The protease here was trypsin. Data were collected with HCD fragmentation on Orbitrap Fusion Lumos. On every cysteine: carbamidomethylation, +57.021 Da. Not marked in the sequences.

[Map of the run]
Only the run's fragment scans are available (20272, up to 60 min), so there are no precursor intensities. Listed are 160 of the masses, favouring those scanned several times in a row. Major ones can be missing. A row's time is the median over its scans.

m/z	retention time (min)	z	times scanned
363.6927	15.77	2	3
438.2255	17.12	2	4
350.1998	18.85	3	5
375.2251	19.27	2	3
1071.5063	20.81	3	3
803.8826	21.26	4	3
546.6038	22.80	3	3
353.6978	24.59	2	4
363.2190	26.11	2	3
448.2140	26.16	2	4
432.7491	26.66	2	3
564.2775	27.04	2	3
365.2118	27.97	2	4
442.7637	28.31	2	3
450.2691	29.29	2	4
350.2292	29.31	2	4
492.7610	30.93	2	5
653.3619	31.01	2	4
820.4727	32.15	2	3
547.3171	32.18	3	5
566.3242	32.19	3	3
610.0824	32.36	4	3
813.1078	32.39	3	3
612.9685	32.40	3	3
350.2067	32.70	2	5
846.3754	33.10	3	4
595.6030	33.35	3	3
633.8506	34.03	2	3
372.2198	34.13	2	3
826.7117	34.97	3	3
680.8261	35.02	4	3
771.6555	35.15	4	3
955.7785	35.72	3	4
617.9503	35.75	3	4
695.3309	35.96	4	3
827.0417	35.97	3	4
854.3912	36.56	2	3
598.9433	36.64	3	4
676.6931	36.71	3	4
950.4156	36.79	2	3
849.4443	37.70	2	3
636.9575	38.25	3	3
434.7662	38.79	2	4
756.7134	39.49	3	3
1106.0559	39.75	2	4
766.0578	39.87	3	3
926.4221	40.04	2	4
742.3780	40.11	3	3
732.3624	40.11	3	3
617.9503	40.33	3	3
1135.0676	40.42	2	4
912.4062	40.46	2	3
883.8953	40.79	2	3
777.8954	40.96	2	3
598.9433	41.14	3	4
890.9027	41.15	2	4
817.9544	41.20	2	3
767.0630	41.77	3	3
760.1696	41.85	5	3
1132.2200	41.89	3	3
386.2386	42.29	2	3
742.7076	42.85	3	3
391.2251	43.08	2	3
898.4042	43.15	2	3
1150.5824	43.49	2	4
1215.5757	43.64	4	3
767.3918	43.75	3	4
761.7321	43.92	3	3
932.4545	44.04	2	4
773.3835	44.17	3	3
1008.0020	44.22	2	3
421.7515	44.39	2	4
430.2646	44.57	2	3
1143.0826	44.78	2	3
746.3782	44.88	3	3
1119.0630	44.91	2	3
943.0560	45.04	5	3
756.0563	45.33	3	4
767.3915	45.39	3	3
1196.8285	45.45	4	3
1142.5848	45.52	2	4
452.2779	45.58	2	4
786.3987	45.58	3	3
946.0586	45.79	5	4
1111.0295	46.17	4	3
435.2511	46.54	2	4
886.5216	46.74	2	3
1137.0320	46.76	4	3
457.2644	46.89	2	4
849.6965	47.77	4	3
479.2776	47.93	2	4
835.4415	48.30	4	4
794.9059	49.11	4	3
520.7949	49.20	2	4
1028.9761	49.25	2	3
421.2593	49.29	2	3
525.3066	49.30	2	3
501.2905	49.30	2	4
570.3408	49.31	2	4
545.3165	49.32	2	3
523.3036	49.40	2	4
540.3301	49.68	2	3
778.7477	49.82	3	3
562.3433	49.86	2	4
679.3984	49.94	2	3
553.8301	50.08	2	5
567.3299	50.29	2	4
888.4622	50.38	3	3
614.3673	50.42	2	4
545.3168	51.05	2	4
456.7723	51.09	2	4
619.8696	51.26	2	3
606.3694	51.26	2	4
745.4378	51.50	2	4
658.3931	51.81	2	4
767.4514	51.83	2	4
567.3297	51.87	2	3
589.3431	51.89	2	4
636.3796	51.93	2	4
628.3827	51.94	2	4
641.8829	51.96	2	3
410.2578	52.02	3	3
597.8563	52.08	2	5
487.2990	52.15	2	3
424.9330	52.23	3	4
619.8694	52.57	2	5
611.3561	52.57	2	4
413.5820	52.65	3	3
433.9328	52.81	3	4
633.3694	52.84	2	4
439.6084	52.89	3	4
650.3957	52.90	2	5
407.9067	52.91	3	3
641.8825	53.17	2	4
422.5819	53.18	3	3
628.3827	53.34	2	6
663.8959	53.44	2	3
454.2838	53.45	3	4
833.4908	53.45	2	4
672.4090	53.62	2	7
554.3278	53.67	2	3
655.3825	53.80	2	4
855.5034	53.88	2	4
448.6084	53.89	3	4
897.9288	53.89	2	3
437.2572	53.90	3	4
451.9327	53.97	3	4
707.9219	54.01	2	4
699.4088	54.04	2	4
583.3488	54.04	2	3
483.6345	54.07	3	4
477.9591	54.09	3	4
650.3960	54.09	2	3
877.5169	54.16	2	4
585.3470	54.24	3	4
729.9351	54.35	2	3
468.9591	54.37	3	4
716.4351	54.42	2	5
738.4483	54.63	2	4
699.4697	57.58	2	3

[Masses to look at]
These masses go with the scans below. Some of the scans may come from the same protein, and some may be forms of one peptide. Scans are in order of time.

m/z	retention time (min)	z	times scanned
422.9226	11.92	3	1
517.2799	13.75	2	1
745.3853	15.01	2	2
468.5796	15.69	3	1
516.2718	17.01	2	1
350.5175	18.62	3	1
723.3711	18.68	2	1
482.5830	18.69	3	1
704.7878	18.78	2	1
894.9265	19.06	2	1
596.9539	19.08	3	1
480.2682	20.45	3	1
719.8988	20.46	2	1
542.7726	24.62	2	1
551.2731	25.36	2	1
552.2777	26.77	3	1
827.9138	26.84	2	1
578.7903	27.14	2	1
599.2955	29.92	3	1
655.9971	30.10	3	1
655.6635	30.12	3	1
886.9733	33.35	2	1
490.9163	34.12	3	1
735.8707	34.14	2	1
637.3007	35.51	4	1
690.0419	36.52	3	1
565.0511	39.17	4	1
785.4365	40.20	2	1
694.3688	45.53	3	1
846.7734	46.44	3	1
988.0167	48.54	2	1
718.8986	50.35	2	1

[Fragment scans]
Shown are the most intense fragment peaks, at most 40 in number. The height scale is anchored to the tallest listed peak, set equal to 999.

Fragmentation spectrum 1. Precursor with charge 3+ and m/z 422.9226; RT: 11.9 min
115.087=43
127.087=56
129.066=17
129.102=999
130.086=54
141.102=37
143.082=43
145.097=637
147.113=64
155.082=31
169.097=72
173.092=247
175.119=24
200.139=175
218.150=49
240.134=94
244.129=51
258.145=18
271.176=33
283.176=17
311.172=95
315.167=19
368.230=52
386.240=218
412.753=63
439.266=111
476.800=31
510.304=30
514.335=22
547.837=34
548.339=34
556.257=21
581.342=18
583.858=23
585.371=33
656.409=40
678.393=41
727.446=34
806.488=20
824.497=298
Assignments: y1 at 147.11, y2 at 218.15, y3²⁺ at 145.10, y4 at 386.24, y5 at 514.34, y6 at 585.37, y7 at 656.41, y8 at 727.45, y9 at 824.50, y9²⁺ at 412.75, y10²⁺ at 476.80, y12²⁺ at 547.84, b2 at 173.09, b3 at 244.13, b4 at 315.17, y1-H2O at 129.10, y1-NH3 at 130.09, y2-H2O at 200.14, y3-H2O at 271.18, y4-H2O at 368.23, b2-H2O at 155.08, internal AA-CO at 115.09, internal PA-CO at 141.10, internal AA at 143.08, internal PA at 169.10, internal PAA at 240.13, internal PAAA at 311.17, internal PAAAK at 439.27, y12²⁺ isotope at 548.34
Likeliest peptide: TAAAKPAAAKPAAK - secure

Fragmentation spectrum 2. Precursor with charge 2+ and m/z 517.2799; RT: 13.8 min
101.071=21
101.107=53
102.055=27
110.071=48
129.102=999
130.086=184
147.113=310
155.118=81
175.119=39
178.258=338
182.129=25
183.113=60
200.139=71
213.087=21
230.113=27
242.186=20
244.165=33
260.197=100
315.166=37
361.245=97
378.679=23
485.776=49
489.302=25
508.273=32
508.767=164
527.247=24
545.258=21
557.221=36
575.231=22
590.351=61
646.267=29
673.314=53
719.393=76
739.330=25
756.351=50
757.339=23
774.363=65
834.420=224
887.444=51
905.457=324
Assignments: y1 at 147.11, y2 at 260.20, y3 at 361.25, y4 at 489.30, y5 at 590.35, y6 at 719.39, y7 at 834.42, y8 at 905.46, b2 at 200.14, b3 at 315.17, b5 at 545.26, b6 at 673.31, b7 at 774.36, b8 at 887.44, y1-H2O at 129.10, y1-NH3 at 130.09, y2-H2O at 242.19, b2-H2O at 182.13, b2-NH3 at 183.11, b5-H2O at 527.25, b7-H2O at 756.35, b7-NH3 at 757.34, b7-H2O²⁺ at 378.68, a1 at 101.11, precursor-H2O²⁺ at 508.27, precursor-NH3²⁺ at 508.77, internal TQ at 230.11, imm(Q) at 101.07, imm(E) at 102.06
Likeliest peptide: KADETQTLK - secure

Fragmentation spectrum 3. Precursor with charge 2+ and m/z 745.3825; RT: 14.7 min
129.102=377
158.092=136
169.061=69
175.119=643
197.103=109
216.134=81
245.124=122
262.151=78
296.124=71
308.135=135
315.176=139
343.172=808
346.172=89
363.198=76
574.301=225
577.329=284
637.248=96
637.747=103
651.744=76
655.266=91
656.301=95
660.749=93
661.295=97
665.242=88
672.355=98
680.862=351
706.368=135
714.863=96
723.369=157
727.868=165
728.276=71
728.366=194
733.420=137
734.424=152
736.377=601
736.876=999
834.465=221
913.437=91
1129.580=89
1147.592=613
Assignments: y1 at 175.12, y2 at 262.15, y3 at 363.20, y5 at 577.33, y6 at 706.37, y7 at 834.47, y10 at 1147.59, y10²⁺ at 574.30, y12²⁺ at 680.86, b3 at 343.17, b6 at 656.30, b8 at 913.44, y1-NH3 at 158.09, y2-NH3 at 245.12, y3-NH3 at 346.17, y10-H2O at 1129.58, y12-NH3²⁺ at 672.36, b2-H2O at 169.06, a3 at 315.18, precursor-H2O²⁺ at 736.38, precursor-NH3²⁺ at 736.88
Likeliest peptide: EGRPSEKETLTSR - secure

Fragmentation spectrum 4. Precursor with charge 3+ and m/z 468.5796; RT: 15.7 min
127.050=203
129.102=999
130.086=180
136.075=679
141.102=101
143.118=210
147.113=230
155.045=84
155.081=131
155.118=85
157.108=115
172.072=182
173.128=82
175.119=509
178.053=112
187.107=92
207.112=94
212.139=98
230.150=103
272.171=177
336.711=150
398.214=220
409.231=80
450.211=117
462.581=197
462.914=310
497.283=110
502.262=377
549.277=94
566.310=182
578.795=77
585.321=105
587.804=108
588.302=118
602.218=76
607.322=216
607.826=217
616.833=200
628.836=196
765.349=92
Assignments: y1 at 175.12, y5²⁺ at 336.71, y8²⁺ at 502.26, y9²⁺ at 566.31, y10²⁺ at 616.83, b2 at 172.07, y1-H2O at 157.11, y10-H2O²⁺ at 607.83, b2-NH3 at 155.05, precursor-H2O³⁺ at 462.58, precursor-H2O³⁺ isotope at 462.91
Likeliest peptide: GNTKSEDEVLRR - probable

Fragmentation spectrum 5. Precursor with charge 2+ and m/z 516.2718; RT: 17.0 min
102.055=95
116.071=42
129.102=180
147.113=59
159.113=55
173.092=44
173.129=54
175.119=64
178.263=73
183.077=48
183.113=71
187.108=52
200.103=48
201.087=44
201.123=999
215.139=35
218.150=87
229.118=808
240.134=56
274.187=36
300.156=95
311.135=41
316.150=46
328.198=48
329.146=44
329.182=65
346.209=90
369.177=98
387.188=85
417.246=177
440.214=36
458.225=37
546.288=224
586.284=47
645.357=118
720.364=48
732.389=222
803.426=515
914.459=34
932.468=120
Assignments: y1 at 147.11, y2 at 218.15, y3 at 346.21, y4 at 417.25, y5 at 546.29, y6 at 645.36, y7 at 732.39, y8 at 803.43, y9 at 932.47, b2 at 229.12, b3 at 300.16, b4 at 387.19, y1-H2O at 129.10, y3-H2O at 328.20, y3-NH3 at 329.18, y9-H2O at 914.46, y9-NH3²⁺ at 458.23, b4-H2O at 369.18, a2 at 201.12, internal SV-CO at 159.11, internal EA-CO at 173.09, internal EA-H2O at 183.08, internal SV at 187.11, internal AQ at 200.10, internal EA at 201.09, internal EAQ-H2O at 311.14, internal SVE at 316.15, internal EAQ at 329.15, imm(E) at 102.06
Likeliest peptide: VEASVEAQAK - secure

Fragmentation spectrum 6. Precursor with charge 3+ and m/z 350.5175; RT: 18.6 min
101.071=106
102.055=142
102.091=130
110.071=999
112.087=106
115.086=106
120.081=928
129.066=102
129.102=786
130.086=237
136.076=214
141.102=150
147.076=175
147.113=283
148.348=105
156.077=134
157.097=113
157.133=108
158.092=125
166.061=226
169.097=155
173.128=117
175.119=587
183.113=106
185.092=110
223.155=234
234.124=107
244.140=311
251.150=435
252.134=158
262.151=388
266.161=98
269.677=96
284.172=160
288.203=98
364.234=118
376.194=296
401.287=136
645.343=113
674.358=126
Assignments: y1 at 175.12, y6 at 674.36, b3 at 376.19, y1-NH3 at 158.09, imm(Q) at 101.07, imm(E) at 102.06, imm(R-NH3) at 112.09, imm(F) at 120.08
Likeliest peptide: LFDGGEQKR - probable

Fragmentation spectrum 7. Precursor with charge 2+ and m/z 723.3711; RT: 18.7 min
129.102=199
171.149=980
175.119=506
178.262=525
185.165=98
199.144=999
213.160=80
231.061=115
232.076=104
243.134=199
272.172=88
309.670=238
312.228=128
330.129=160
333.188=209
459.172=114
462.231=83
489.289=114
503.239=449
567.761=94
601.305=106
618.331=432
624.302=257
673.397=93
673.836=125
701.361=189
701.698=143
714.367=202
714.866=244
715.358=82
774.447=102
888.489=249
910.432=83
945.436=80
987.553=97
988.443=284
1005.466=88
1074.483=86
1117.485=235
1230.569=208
Assignments: y1 at 175.12, y3 at 333.19, y4 at 489.29, y5 at 618.33, y9 at 1005.47, y9²⁺ at 503.24, y10²⁺ at 567.76, y11²⁺ at 624.30, y12²⁺ at 673.84, b2 at 199.14, b3 at 312.23, y5-NH3 at 601.31, y9-NH3 at 988.44, y10-NH3 at 1117.49, y11-NH3 at 1230.57, a2 at 171.15, precursor-H2O²⁺ at 714.37, internal VL-CO at 185.17, internal VL at 213.16, internal LE at 243.13, precursor-H2O²⁺ isotope at 714.87
Likeliest peptide: VVLEGNTDERGTR - secure

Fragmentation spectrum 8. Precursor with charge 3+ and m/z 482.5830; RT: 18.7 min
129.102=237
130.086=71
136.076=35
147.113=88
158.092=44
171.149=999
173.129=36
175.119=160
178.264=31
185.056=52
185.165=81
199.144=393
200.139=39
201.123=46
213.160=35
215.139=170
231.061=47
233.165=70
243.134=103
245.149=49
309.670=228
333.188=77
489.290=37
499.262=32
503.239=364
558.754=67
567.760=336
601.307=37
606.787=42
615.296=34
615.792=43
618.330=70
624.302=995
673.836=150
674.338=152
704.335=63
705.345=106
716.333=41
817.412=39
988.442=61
Same neutral mass as scan 7, in a different charge state and at about the same time. The peaks in common include that scan's y1, y3, y4, y5, y9²⁺, y10²⁺, y11²⁺ and y12²⁺.
Assignments: y1 at 175.12, y3 at 333.19, y4 at 489.29, y4²⁺ at 245.15, y5 at 618.33, y5²⁺ at 309.67, y9²⁺ at 503.24, y10²⁺ at 567.76, y11²⁺ at 624.30, y12²⁺ at 673.84, b2 at 199.14, y1-NH3 at 158.09, y5-NH3 at 601.31, y6-NH3 at 716.33, y9-NH3 at 988.44, y10-H2O²⁺ at 558.75, y11-H2O²⁺ at 615.30, y11-NH3²⁺ at 615.79, a2 at 171.15, internal VL-CO at 185.17, internal VL at 213.16, internal LE-CO at 215.14, internal LE at 243.13, y12²⁺ isotope at 674.34
Likeliest peptide: VVLEGNTDERGTR - secure

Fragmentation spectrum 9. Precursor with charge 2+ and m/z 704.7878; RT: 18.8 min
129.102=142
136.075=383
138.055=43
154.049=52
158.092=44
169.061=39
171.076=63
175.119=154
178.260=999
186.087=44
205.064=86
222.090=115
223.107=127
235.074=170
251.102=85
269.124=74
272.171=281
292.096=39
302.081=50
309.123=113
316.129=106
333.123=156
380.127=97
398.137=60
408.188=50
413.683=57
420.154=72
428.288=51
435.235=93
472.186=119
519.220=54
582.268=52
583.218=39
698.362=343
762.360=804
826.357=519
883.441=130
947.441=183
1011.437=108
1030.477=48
Assignments: y1 at 175.12, y2 at 272.17, y3 at 435.24, y6 at 826.36, y6²⁺ at 413.68, y8 at 1011.44, b2 at 251.10, b3 at 398.14, b5 at 583.22, y1-NH3 at 158.09, b3-H2O at 380.13, b5-CH4SO at 519.22, a2 at 223.11, internal SM(+15.99)G at 292.10, internal M(+15.99)GQ at 333.12, internal SM(+15.99)GQ at 420.15, imm(Y) at 136.08
Likeliest peptide: YSM(+15.99)GQPM(+31.99)MYPR - uncertain; YSM(+15.99)GQPMM(+31.99)YPR - uncertain

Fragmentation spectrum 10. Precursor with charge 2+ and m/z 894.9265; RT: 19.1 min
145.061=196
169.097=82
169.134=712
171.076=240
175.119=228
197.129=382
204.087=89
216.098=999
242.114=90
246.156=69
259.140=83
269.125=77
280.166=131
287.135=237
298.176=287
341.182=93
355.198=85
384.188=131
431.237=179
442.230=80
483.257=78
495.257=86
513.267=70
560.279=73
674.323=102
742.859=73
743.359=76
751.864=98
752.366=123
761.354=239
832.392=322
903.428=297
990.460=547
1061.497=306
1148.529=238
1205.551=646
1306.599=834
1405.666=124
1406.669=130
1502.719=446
Assignments: y1 at 175.12, y2 at 246.16, y4 at 431.24, y5 at 560.28, y6 at 674.32, y7 at 761.35, y8 at 832.39, y9 at 903.43, y10 at 990.46, y11 at 1061.50, b2 at 145.06, internal GSA at 216.10, internal PVT-H2O at 280.17, internal GAAS at 287.14, internal PVT at 298.18, internal SAPV at 355.20
Likeliest peptide: SGSAPVTGAASAASNEANAR - probable

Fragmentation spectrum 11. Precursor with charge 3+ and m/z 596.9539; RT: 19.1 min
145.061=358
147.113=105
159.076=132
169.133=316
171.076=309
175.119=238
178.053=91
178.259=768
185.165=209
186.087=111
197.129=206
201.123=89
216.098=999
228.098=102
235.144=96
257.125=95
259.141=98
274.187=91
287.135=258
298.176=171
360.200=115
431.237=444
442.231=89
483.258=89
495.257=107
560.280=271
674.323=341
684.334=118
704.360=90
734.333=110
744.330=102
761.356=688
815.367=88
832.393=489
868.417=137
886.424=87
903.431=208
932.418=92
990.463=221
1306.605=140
The same neutral mass as scan 10, at another charge and at about the same time. Recurring here: that scan's y1, y4, y5, y6, y7, y8, y9 and y10.
Assignments: y1 at 175.12, y3 at 360.20, y4 at 431.24, y5 at 560.28, y6 at 674.32, y7 at 761.36, y8 at 832.39, y9 at 903.43, y10 at 990.46, b2 at 145.06, b11 at 886.42, y7-NH3 at 744.33, y8-NH3 at 815.37, b11-H2O at 868.42, internal SA at 159.08, internal PV-CO at 169.13, internal AN at 186.09, internal PV at 197.13, internal VT at 201.12, internal GSA at 216.10, internal ANA at 257.13, internal GAAS at 287.14, internal PVT at 298.18
Likeliest peptide: SGSAPVTGAASAASNEANAR - secure

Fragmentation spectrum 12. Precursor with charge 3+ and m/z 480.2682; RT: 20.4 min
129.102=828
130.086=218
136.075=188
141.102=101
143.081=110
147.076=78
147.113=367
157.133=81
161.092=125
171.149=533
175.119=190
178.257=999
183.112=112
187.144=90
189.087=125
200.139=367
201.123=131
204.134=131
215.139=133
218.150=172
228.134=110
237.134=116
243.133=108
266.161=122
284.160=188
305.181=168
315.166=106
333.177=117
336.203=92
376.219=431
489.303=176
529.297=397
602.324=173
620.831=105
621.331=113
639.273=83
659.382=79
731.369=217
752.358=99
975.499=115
Assignments: y1 at 147.11, y2 at 218.15, y3 at 305.18, y4 at 376.22, y5 at 489.30, y9 at 975.50, y11²⁺ at 620.83, b3 at 336.20, y1-H2O at 129.10, y1-NH3 at 130.09, y2-H2O at 200.14, y2-NH3 at 201.12, b11-H2O²⁺ at 602.32, a2 at 171.15, y11²⁺ isotope at 621.33
Likeliest peptide: VVHKEEDLIASAK - secure

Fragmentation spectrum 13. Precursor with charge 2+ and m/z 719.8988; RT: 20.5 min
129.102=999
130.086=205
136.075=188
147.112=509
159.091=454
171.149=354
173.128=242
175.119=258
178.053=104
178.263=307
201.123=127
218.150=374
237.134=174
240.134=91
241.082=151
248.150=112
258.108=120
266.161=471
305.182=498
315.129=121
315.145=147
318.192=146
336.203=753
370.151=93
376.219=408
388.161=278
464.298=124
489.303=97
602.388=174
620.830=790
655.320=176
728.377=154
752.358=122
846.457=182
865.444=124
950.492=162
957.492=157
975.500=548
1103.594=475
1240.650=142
The same neutral mass as scan 12, in a different charge state and at about the same time. The peaks in common include that scan's b3, y1, y2, y3, y4, y5, y9 and y11²⁺.
Assignments: y1 at 147.11, y2 at 218.15, y3 at 305.18, y4 at 376.22, y5 at 489.30, y6 at 602.39, y8 at 846.46, y9 at 975.50, y10 at 1103.59, y11 at 1240.65, y11²⁺ at 620.83, b3 at 336.20, b4 at 464.30, b8 at 950.49, y1-H2O at 129.10, y1-NH3 at 130.09, y2-NH3 at 201.12, y9-H2O at 957.49, b3-H2O at 318.19, a2 at 171.15, internal VH at 237.13, internal HK at 266.16
Likeliest peptide: VVHKEEDLIASAK - secure

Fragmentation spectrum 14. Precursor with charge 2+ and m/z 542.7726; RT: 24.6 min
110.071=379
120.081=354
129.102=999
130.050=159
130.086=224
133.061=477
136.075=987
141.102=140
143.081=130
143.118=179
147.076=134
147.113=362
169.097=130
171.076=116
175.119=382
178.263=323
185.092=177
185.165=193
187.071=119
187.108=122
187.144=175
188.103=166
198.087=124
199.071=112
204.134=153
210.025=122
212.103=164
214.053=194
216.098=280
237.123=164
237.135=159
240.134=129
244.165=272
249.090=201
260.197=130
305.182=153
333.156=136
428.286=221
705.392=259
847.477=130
Assignments: y1 at 147.11, y2 at 204.13, y3 at 305.18, b2 at 249.09, y1-H2O at 129.10, y1-NH3 at 130.09, y2-NH3 at 187.11, b2-CH4SO at 185.09
Likeliest peptide: TM(+15.99)M(+15.99)TLGLTGK - probable

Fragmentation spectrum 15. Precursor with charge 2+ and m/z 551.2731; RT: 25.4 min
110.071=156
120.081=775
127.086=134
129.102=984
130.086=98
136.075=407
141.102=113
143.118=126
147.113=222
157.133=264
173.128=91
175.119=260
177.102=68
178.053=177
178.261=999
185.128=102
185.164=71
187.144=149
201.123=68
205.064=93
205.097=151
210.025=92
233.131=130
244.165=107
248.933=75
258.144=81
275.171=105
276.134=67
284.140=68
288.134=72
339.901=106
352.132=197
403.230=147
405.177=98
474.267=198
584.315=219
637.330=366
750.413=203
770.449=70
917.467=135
Assignments: y1 at 147.11, y2 at 275.17, y4 at 403.23, y5 at 474.27, y6 at 637.33, y7 at 750.41, b2 at 205.10, b3 at 352.13, y1-H2O at 129.10, y1-NH3 at 130.09, y2-NH3 at 258.14, b3-CH4SO at 288.13, a2 at 177.10, imm(F) at 120.08, imm(Y) at 136.08
Likeliest peptide: FGM(+15.99)IYAGAQK - secure

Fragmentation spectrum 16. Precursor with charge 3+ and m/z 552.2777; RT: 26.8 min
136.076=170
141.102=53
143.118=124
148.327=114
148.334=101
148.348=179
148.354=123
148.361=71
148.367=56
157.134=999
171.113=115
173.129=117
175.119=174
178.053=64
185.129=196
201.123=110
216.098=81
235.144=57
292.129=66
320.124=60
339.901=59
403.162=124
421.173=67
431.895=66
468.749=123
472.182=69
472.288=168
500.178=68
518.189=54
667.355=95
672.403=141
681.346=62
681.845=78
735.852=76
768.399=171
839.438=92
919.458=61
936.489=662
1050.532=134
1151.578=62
Assignments: y1 at 175.12, y5 at 667.36, y6 at 768.40, y7 at 839.44, y8 at 936.49, y8²⁺ at 468.75, y9 at 1050.53, y10 at 1151.58, y13²⁺ at 735.85, b2 at 185.13, y8-NH3 at 919.46, a2 at 157.13, internal TN at 216.10, internal N(+0.98)GF at 320.12, internal N(+0.98)GFT at 421.17, imm(Y) at 136.08
Likeliest peptide: ALN(+0.98)GFTNPATNSYKR - probable

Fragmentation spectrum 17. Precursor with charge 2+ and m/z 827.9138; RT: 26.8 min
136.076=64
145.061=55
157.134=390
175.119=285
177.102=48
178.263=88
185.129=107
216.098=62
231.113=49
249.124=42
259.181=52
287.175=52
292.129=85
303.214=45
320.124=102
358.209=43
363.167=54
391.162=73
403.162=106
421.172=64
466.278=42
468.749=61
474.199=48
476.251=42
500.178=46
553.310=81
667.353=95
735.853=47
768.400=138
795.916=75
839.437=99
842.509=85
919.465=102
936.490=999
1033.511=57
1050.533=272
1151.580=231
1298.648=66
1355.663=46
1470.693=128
The same neutral mass as scan 16, in a different charge state and at about the same time. Recurring here: that scan's y5, y6, y7, y8, y8²⁺, y9, y10 and y13²⁺.
Assignments: y1 at 175.12, y2 at 303.21, y3 at 466.28, y4 at 553.31, y5 at 667.35, y6 at 768.40, y7 at 839.44, y8 at 936.49, y8²⁺ at 468.75, y9 at 1050.53, y10 at 1151.58, y11 at 1298.65, y12 at 1355.66, y13 at 1470.69, y13²⁺ at 735.85, b2 at 185.13, y8-NH3 at 919.47, y9-NH3 at 1033.51, a2 at 157.13, internal TN at 216.10, internal FT-H2O at 231.11, internal FT at 249.12, internal N(+0.98)GF at 320.12, internal FTN at 363.17, internal N(+0.98)GFT at 421.17, imm(Y) at 136.08
Likeliest peptide: ALN(+0.98)GFTNPATNSYKR - secure

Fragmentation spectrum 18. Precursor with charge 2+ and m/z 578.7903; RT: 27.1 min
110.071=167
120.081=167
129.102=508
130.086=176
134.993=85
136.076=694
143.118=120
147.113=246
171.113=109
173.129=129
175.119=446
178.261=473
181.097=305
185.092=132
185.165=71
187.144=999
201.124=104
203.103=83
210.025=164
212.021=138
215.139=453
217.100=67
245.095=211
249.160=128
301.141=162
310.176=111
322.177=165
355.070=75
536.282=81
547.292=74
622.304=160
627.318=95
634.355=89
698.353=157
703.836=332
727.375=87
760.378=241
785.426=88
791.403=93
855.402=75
Assignments: y1 at 147.11, y2 at 310.18, y5 at 627.32, y6 at 698.35, b2 at 245.10, y1-H2O at 129.10, y1-NH3 at 130.09, y6-CH4SO at 634.36, b2-CH4SO at 181.10, a2 at 217.10, imm(Y) at 136.08
Likeliest peptide: M(+15.99)PTLAAM(+15.99)VYK - secure

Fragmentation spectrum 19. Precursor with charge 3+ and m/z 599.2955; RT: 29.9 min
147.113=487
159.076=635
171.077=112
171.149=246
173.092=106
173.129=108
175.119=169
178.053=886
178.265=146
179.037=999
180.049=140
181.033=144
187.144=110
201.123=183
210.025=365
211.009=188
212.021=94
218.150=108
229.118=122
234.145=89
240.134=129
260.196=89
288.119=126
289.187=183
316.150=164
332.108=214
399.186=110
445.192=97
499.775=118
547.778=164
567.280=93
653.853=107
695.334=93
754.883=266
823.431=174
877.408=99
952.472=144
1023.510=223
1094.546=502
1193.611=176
Assignments: y1 at 147.11, y2 at 218.15, y3 at 289.19, y5 at 567.28, y6 at 695.33, y7 at 823.43, y8 at 952.47, y9 at 1023.51, y10 at 1094.55, y10²⁺ at 547.78, y11 at 1193.61, y12²⁺ at 653.85, y14²⁺ at 754.88, b2 at 159.08, b3 at 288.12, y2-NH3 at 201.12, internal DI at 229.12, internal SDI at 316.15, internal ESD at 332.11, internal ESDI at 445.19
Likeliest peptide: SAESDIVAAEKQYDAAK - secure

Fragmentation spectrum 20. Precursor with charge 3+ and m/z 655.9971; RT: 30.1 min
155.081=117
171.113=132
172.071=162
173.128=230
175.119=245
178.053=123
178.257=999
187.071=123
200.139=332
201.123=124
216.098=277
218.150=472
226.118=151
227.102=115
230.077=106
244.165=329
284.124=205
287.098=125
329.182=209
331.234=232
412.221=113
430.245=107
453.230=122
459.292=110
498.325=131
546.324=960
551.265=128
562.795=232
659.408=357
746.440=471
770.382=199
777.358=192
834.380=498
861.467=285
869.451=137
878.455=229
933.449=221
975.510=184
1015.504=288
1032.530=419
Assignments: y2 at 218.15, y3 at 331.23, y4 at 459.29, y5 at 546.32, y6 at 659.41, y7 at 746.44, y8 at 861.47, y9 at 975.51, y10 at 1032.53, b2 at 200.14, b5 at 551.27, b7 at 777.36, b8 at 834.38, b9 at 933.45, y2-NH3 at 201.12, y10-NH3 at 1015.50, b4-CH4SO at 430.25, b8-CH4SO at 770.38, b9-CH4SO at 869.45, internal GP at 155.08, internal GN at 172.07, internal EG at 187.07, internal SQ at 216.10, internal PE at 227.10, internal ND at 230.08, internal GPE at 284.12, internal GND at 287.10, internal ISQ at 329.18
Likeliest peptide: AKFM(+15.99)GPEGVGNDSISQIAK selected as M+1 - secure

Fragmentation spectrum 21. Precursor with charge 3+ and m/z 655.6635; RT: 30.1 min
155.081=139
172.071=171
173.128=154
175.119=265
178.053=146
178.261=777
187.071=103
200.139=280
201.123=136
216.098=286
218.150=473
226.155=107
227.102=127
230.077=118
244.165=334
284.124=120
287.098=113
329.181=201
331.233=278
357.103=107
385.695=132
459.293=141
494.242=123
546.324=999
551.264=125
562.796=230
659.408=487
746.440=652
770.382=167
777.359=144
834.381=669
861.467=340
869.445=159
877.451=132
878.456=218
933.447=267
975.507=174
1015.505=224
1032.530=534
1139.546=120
Assignments: y2 at 218.15, y3 at 331.23, y4 at 459.29, y5 at 546.32, y6 at 659.41, y7 at 746.44, y8 at 861.47, y9 at 975.51, y10 at 1032.53, b2 at 200.14, b4 at 494.24, b5 at 551.26, b7 at 777.36, b8 at 834.38, b9 at 933.45, y2-NH3 at 201.12, y10-NH3 at 1015.51, b8-CH4SO at 770.38, b9-CH4SO at 869.45, internal GP at 155.08, internal GN at 172.07, internal EG at 187.07, internal SQ at 216.10, internal PE at 227.10, internal ND at 230.08, internal GPE at 284.12, internal GND at 287.10, internal ISQ at 329.18
Likeliest peptide: AKFM(+15.99)GPEGVGNDSISQIAK - secure

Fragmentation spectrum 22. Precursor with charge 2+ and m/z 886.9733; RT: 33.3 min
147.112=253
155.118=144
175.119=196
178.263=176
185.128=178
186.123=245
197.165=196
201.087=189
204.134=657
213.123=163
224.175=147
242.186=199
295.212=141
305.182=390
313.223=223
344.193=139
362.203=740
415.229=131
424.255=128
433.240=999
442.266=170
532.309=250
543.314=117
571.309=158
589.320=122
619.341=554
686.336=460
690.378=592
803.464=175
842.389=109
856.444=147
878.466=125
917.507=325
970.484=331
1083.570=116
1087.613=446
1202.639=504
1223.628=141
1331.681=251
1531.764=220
Assignments: y1 at 147.11, y2 at 204.13, y3 at 305.18, y4 at 362.20, y5 at 433.24, y6 at 532.31, y7 at 619.34, y8 at 690.38, y9 at 803.46, y10 at 917.51, y12 at 1087.61, y13 at 1202.64, y14 at 1331.68, y16 at 1531.76, b2 at 242.19, b3 at 313.22, b4 at 442.27, b5 at 571.31, b6 at 686.34, b8 at 856.44, b9 at 970.48, b10 at 1083.57, y2-H2O at 186.12, y4-H2O at 344.19, y5-H2O at 415.23, b2-H2O at 224.18, b3-H2O at 295.21, b4-H2O at 424.26, b12-H2O at 1223.63, a5 at 543.31, precursor-NH3²⁺ at 878.47, internal LA at 185.13, internal AE at 201.09
Likeliest peptide: KLAEEN(+0.98)GINIASVAGTGK - secure

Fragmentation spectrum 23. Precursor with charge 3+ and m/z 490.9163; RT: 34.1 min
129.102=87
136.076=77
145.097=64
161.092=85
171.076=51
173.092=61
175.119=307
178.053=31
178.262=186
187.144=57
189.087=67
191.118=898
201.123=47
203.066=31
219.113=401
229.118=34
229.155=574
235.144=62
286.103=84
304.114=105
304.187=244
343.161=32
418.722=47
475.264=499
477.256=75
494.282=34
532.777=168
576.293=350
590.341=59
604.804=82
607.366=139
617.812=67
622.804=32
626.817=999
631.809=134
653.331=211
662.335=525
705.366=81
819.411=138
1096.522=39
Assignments: y1 at 175.12, y3 at 494.28, y4 at 607.37, y4²⁺ at 304.19, y6²⁺ at 418.72, y7²⁺ at 475.26, y8²⁺ at 532.78, y9²⁺ at 576.29, y10²⁺ at 626.82, y11²⁺ at 662.34, b2 at 219.11, y3-NH3 at 477.26, y4-NH3 at 590.34, y5-NH3 at 705.37, y6-NH3 at 819.41, y10-H2O²⁺ at 617.81, y11-H2O²⁺ at 653.33, a2 at 191.12, internal AT-CO at 145.10, internal TS-CO at 161.09, internal TS-H2O at 171.08, internal AT at 173.09, internal TS at 189.09, internal DL-CO at 201.12, internal SD at 203.07, internal DL at 229.12, internal TSD-H2O at 286.10, internal TSD at 304.11, internal DLN at 343.16, imm(Y) at 136.08
Likeliest peptide: FATSDLNDLYRR - secure

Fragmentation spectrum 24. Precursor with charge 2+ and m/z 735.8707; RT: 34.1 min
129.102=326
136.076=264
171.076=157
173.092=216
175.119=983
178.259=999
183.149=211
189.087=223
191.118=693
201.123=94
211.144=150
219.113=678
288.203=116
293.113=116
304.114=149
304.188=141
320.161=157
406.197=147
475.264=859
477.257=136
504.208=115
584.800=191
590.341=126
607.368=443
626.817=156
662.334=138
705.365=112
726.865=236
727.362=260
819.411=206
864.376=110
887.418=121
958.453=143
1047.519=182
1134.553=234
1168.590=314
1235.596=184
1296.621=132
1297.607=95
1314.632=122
Same neutral mass as scan 23, in a different charge state and at about the same time. Recurring here: that scan's b2, y1, y4, y7²⁺, y10²⁺ and y11²⁺.
Assignments: y1 at 175.12, y4 at 607.37, y7²⁺ at 475.26, y10²⁺ at 626.82, y11²⁺ at 662.33, b2 at 219.11, b3 at 320.16, b8 at 864.38, b11 at 1296.62, y3-NH3 at 477.26, y4-NH3 at 590.34, y5-NH3 at 705.37, y6-NH3 at 819.41, y8-NH3 at 1047.52, y9-NH3 at 1134.55, y10-NH3 at 1235.60, b5-H2O at 504.21, a2 at 191.12, precursor-H2O²⁺ at 726.87, precursor-NH3²⁺ at 727.36, internal TS-H2O at 171.08, internal AT at 173.09, internal TS at 189.09, internal TSD at 304.11, imm(Y) at 136.08
Likeliest peptide: FATSDLNDLYRR - secure

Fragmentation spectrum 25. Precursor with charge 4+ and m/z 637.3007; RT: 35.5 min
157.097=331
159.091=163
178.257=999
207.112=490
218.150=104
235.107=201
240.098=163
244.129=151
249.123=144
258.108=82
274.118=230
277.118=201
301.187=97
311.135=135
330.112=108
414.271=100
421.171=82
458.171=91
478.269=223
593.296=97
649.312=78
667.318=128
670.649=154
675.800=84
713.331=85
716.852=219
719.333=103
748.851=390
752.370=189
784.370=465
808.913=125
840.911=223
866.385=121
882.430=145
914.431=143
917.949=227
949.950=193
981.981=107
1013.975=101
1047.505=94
Assignments: y2 at 218.15, y4 at 478.27, y5 at 593.30, y11²⁺ at 667.32, y12²⁺ at 748.85, y13²⁺ at 784.37, y14²⁺ at 840.91, y15²⁺ at 914.43, y16²⁺ at 949.95, y17²⁺ at 1013.98, b2 at 157.10, b3 at 244.13, b7 at 719.33, y3-CH4SO at 301.19, y4-CH4SO at 414.27, y12-CH4SO²⁺ at 716.85, y13-CH4SO²⁺ at 752.37, y14-CH4SO²⁺ at 808.91, y15-CH4SO²⁺ at 882.43, y16-CH4SO²⁺ at 917.95, y17-CH4SO²⁺ at 981.98, internal GSFE at 421.17
Likeliest peptide: VGSFEQAM(+15.99)IAYFNRDHADLM(+15.99)AK - secure

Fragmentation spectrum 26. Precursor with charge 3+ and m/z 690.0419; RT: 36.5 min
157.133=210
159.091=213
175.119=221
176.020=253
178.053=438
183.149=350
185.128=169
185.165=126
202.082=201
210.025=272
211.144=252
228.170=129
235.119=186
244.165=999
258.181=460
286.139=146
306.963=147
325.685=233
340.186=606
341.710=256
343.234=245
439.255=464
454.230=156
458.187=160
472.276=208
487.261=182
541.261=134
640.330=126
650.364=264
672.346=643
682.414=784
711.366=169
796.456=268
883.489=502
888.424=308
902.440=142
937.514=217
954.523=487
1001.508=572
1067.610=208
Assignments: y2 at 244.17, y3 at 343.23, y4 at 472.28, y6 at 682.41, y6²⁺ at 341.71, y7 at 796.46, y8 at 883.49, y9 at 954.52, y10 at 1067.61, b2 at 228.17, b8 at 888.42, b9 at 1001.51, b2-NH3 at 211.14, b9-CH4SO at 937.51, internal LA-CO at 157.13, internal LA at 185.13, internal SN at 202.08, internal DGL at 286.14, internal PIE at 340.19, internal PIEV at 439.26, internal NPIE at 454.23
Likeliest peptide: VKNQVM(+15.99)DGLLASNPIEVPK - secure

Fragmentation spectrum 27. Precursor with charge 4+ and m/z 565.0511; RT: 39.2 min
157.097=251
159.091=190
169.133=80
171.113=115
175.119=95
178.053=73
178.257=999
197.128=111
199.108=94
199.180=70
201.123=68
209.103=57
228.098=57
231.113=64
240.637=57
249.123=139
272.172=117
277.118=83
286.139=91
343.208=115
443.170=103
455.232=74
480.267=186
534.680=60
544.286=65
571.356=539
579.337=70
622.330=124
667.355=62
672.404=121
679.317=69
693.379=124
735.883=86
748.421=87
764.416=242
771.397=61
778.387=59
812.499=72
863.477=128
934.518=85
Assignments: y1 at 175.12, y2 at 272.17, y3 at 343.21, y4 at 480.27, y4²⁺ at 240.64, y5 at 579.34, y6 at 693.38, y7 at 764.42, y8 at 863.48, y9 at 934.52, y13²⁺ at 667.36, y14²⁺ at 735.88, y15²⁺ at 771.40, b2 at 157.10, b3 at 286.14
Likeliest peptide: GVEFVALAHGNDLAVANVHAPR - secure

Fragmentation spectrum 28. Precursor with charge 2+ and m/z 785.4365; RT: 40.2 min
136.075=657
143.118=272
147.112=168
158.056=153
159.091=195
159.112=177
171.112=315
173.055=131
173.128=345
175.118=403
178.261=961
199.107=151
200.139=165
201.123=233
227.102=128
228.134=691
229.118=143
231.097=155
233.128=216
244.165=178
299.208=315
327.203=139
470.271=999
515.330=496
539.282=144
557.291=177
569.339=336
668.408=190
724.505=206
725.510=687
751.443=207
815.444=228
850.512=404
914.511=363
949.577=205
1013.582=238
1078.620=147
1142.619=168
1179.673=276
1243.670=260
Assignments: y1 at 175.12, y4 at 470.27, y5 at 569.34, y6 at 668.41, y7 at 815.44, y8 at 914.51, y9 at 1013.58, y10 at 1142.62, y11 at 1243.67, b2 at 171.11, b3 at 228.13, b4 at 327.20, b6 at 557.29, y7-CH4SO at 751.44, y8-CH4SO at 850.51, y9-CH4SO at 949.58, y10-CH4SO at 1078.62, y11-CH4SO at 1179.67, b6-H2O at 539.28, a2 at 143.12, a3 at 200.14, a4 at 299.21, internal VT-CO at 173.13, internal PT at 199.11, internal VT at 201.12, internal EV at 229.12, internal TE at 231.10
Likeliest peptide: VAGVTEVVM(+15.99)VVPTPR - secure

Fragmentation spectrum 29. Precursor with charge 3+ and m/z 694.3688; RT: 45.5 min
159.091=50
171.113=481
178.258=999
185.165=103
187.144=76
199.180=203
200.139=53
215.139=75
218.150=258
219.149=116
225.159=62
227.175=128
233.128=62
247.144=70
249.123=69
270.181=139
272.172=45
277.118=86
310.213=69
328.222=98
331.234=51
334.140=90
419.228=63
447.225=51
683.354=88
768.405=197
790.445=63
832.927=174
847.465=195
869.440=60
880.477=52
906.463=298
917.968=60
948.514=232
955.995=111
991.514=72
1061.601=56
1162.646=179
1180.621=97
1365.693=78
Assignments: y2 at 218.15, y3 at 331.23, y8 at 880.48, y11 at 1180.62, y13 at 1365.69, y13²⁺ at 683.35, y15²⁺ at 768.41, y16²⁺ at 832.93, y17²⁺ at 906.46, y18²⁺ at 956.00, y19²⁺ at 991.51, b2 at 171.11, b3 at 270.18, y2-H2O at 200.14, internal FEG at 334.14, internal AVFE at 447.23
Likeliest peptide: VAVFEGINAGDKDFSSLIAK - secure

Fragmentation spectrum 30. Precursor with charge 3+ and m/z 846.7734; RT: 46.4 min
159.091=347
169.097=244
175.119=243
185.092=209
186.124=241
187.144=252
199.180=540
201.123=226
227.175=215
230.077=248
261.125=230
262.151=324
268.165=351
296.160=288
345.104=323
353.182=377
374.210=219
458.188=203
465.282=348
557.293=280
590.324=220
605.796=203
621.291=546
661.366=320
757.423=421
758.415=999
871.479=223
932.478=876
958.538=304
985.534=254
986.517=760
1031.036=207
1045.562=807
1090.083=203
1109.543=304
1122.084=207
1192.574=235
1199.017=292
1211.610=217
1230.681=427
Assignments: y5 at 621.29, y13²⁺ at 757.42, y15²⁺ at 871.48, y17²⁺ at 985.53, y20²⁺ at 1122.08, b3 at 296.16, b4 at 353.18, y5-CH4SO at 557.29, y20-CH4SO²⁺ at 1090.08, a3 at 268.17
Likeliest peptide: (-17.03)-QAIGSEEVIDVRPADLLKPEM(+15.99)TK - favoured

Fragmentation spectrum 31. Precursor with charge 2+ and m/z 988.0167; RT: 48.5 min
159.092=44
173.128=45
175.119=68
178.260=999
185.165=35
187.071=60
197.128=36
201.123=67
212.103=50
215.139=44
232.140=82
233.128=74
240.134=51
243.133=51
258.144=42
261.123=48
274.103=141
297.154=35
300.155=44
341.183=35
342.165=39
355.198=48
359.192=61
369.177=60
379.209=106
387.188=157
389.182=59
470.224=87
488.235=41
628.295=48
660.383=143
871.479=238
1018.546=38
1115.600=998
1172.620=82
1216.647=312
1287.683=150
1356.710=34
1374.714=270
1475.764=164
Assignments: y1 at 175.12, y2 at 232.14, y3 at 379.21, y6 at 660.38, y8 at 871.48, y9 at 1018.55, y10 at 1115.60, y11 at 1216.65, y12 at 1287.68, y13 at 1374.71, y14 at 1475.76, b2 at 201.12, b3 at 258.14, b4 at 387.19, y13-H2O at 1356.71, b3-H2O at 240.13, b4-H2O at 369.18, a2 at 173.13, a4 at 359.19, internal GE at 187.07, internal LT-H2O at 197.13, internal PN at 212.10, internal LT at 215.14, internal EL at 243.13, internal SGE at 274.10, internal GEL at 300.16
Likeliest peptide: LSGELTSATPFPNPALFGR - secure

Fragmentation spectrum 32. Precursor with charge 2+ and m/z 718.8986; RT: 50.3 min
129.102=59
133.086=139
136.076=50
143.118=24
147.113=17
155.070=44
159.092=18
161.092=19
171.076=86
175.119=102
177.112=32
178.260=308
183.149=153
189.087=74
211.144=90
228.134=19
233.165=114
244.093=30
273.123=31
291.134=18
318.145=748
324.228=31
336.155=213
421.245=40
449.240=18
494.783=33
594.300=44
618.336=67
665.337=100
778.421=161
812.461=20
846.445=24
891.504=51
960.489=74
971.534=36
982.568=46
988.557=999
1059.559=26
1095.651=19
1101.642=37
Assignments: y1 at 175.12, y5 at 594.30, y6 at 665.34, y7 at 778.42, y8 at 891.50, y9 at 988.56, y9²⁺ at 494.78, y10 at 1101.64, b2 at 189.09, b3 at 336.16, b4 at 449.24, y9-NH3 at 971.53, b2-H2O at 171.08, b3-H2O at 318.15, a2 at 161.09, a4 at 421.25, internal IP-CO at 183.15, internal IP at 211.14, internal IPI at 324.23
Likeliest peptide: STFIPILANSFAR - secure

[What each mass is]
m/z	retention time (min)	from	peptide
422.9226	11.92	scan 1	TAAAKPAAAKPAAK
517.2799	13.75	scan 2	KADETQTLK
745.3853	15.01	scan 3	EGRPSEKETLTSR
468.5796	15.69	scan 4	GNTKSEDEVLRR
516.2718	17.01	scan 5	VEASVEAQAK
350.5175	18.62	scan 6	LFDGGEQKR
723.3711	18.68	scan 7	VVLEGNTDERGTR
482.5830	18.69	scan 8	VVLEGNTDERGTR
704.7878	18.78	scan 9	YSM(+15.99)GQPM(+31.99)MYPR (site uncertain)
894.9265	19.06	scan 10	SGSAPVTGAASAASNEANAR
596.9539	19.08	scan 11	SGSAPVTGAASAASNEANAR
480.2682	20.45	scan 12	VVHKEEDLIASAK
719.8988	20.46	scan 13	VVHKEEDLIASAK
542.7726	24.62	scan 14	TM(+15.99)M(+15.99)TLGLTGK
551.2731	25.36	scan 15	FGM(+15.99)IYAGAQK
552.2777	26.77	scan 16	ALN(+0.98)GFTNPATNSYKR
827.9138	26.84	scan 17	ALN(+0.98)GFTNPATNSYKR
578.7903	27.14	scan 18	M(+15.99)PTLAAM(+15.99)VYK
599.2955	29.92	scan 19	SAESDIVAAEKQYDAAK
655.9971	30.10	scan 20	AKFM(+15.99)GPEGVGNDSISQIAK selected as M+1
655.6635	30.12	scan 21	AKFM(+15.99)GPEGVGNDSISQIAK
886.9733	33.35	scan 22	KLAEEN(+0.98)GINIASVAGTGK
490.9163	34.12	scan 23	FATSDLNDLYRR
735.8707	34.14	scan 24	FATSDLNDLYRR
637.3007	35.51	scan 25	VGSFEQAM(+15.99)IAYFNRDHADLM(+15.99)AK
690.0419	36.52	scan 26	VKNQVM(+15.99)DGLLASNPIEVPK
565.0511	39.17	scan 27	GVEFVALAHGNDLAVANVHAPR
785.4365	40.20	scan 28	VAGVTEVVM(+15.99)VVPTPR
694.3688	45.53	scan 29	VAVFEGINAGDKDFSSLIAK
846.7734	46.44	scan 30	(-17.03)-QAIGSEEVIDVRPADLLKPEM(+15.99)TK (uncertain)
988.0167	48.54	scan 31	LSGELTSATPFPNPALFGR
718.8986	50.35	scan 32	STFIPILANSFAR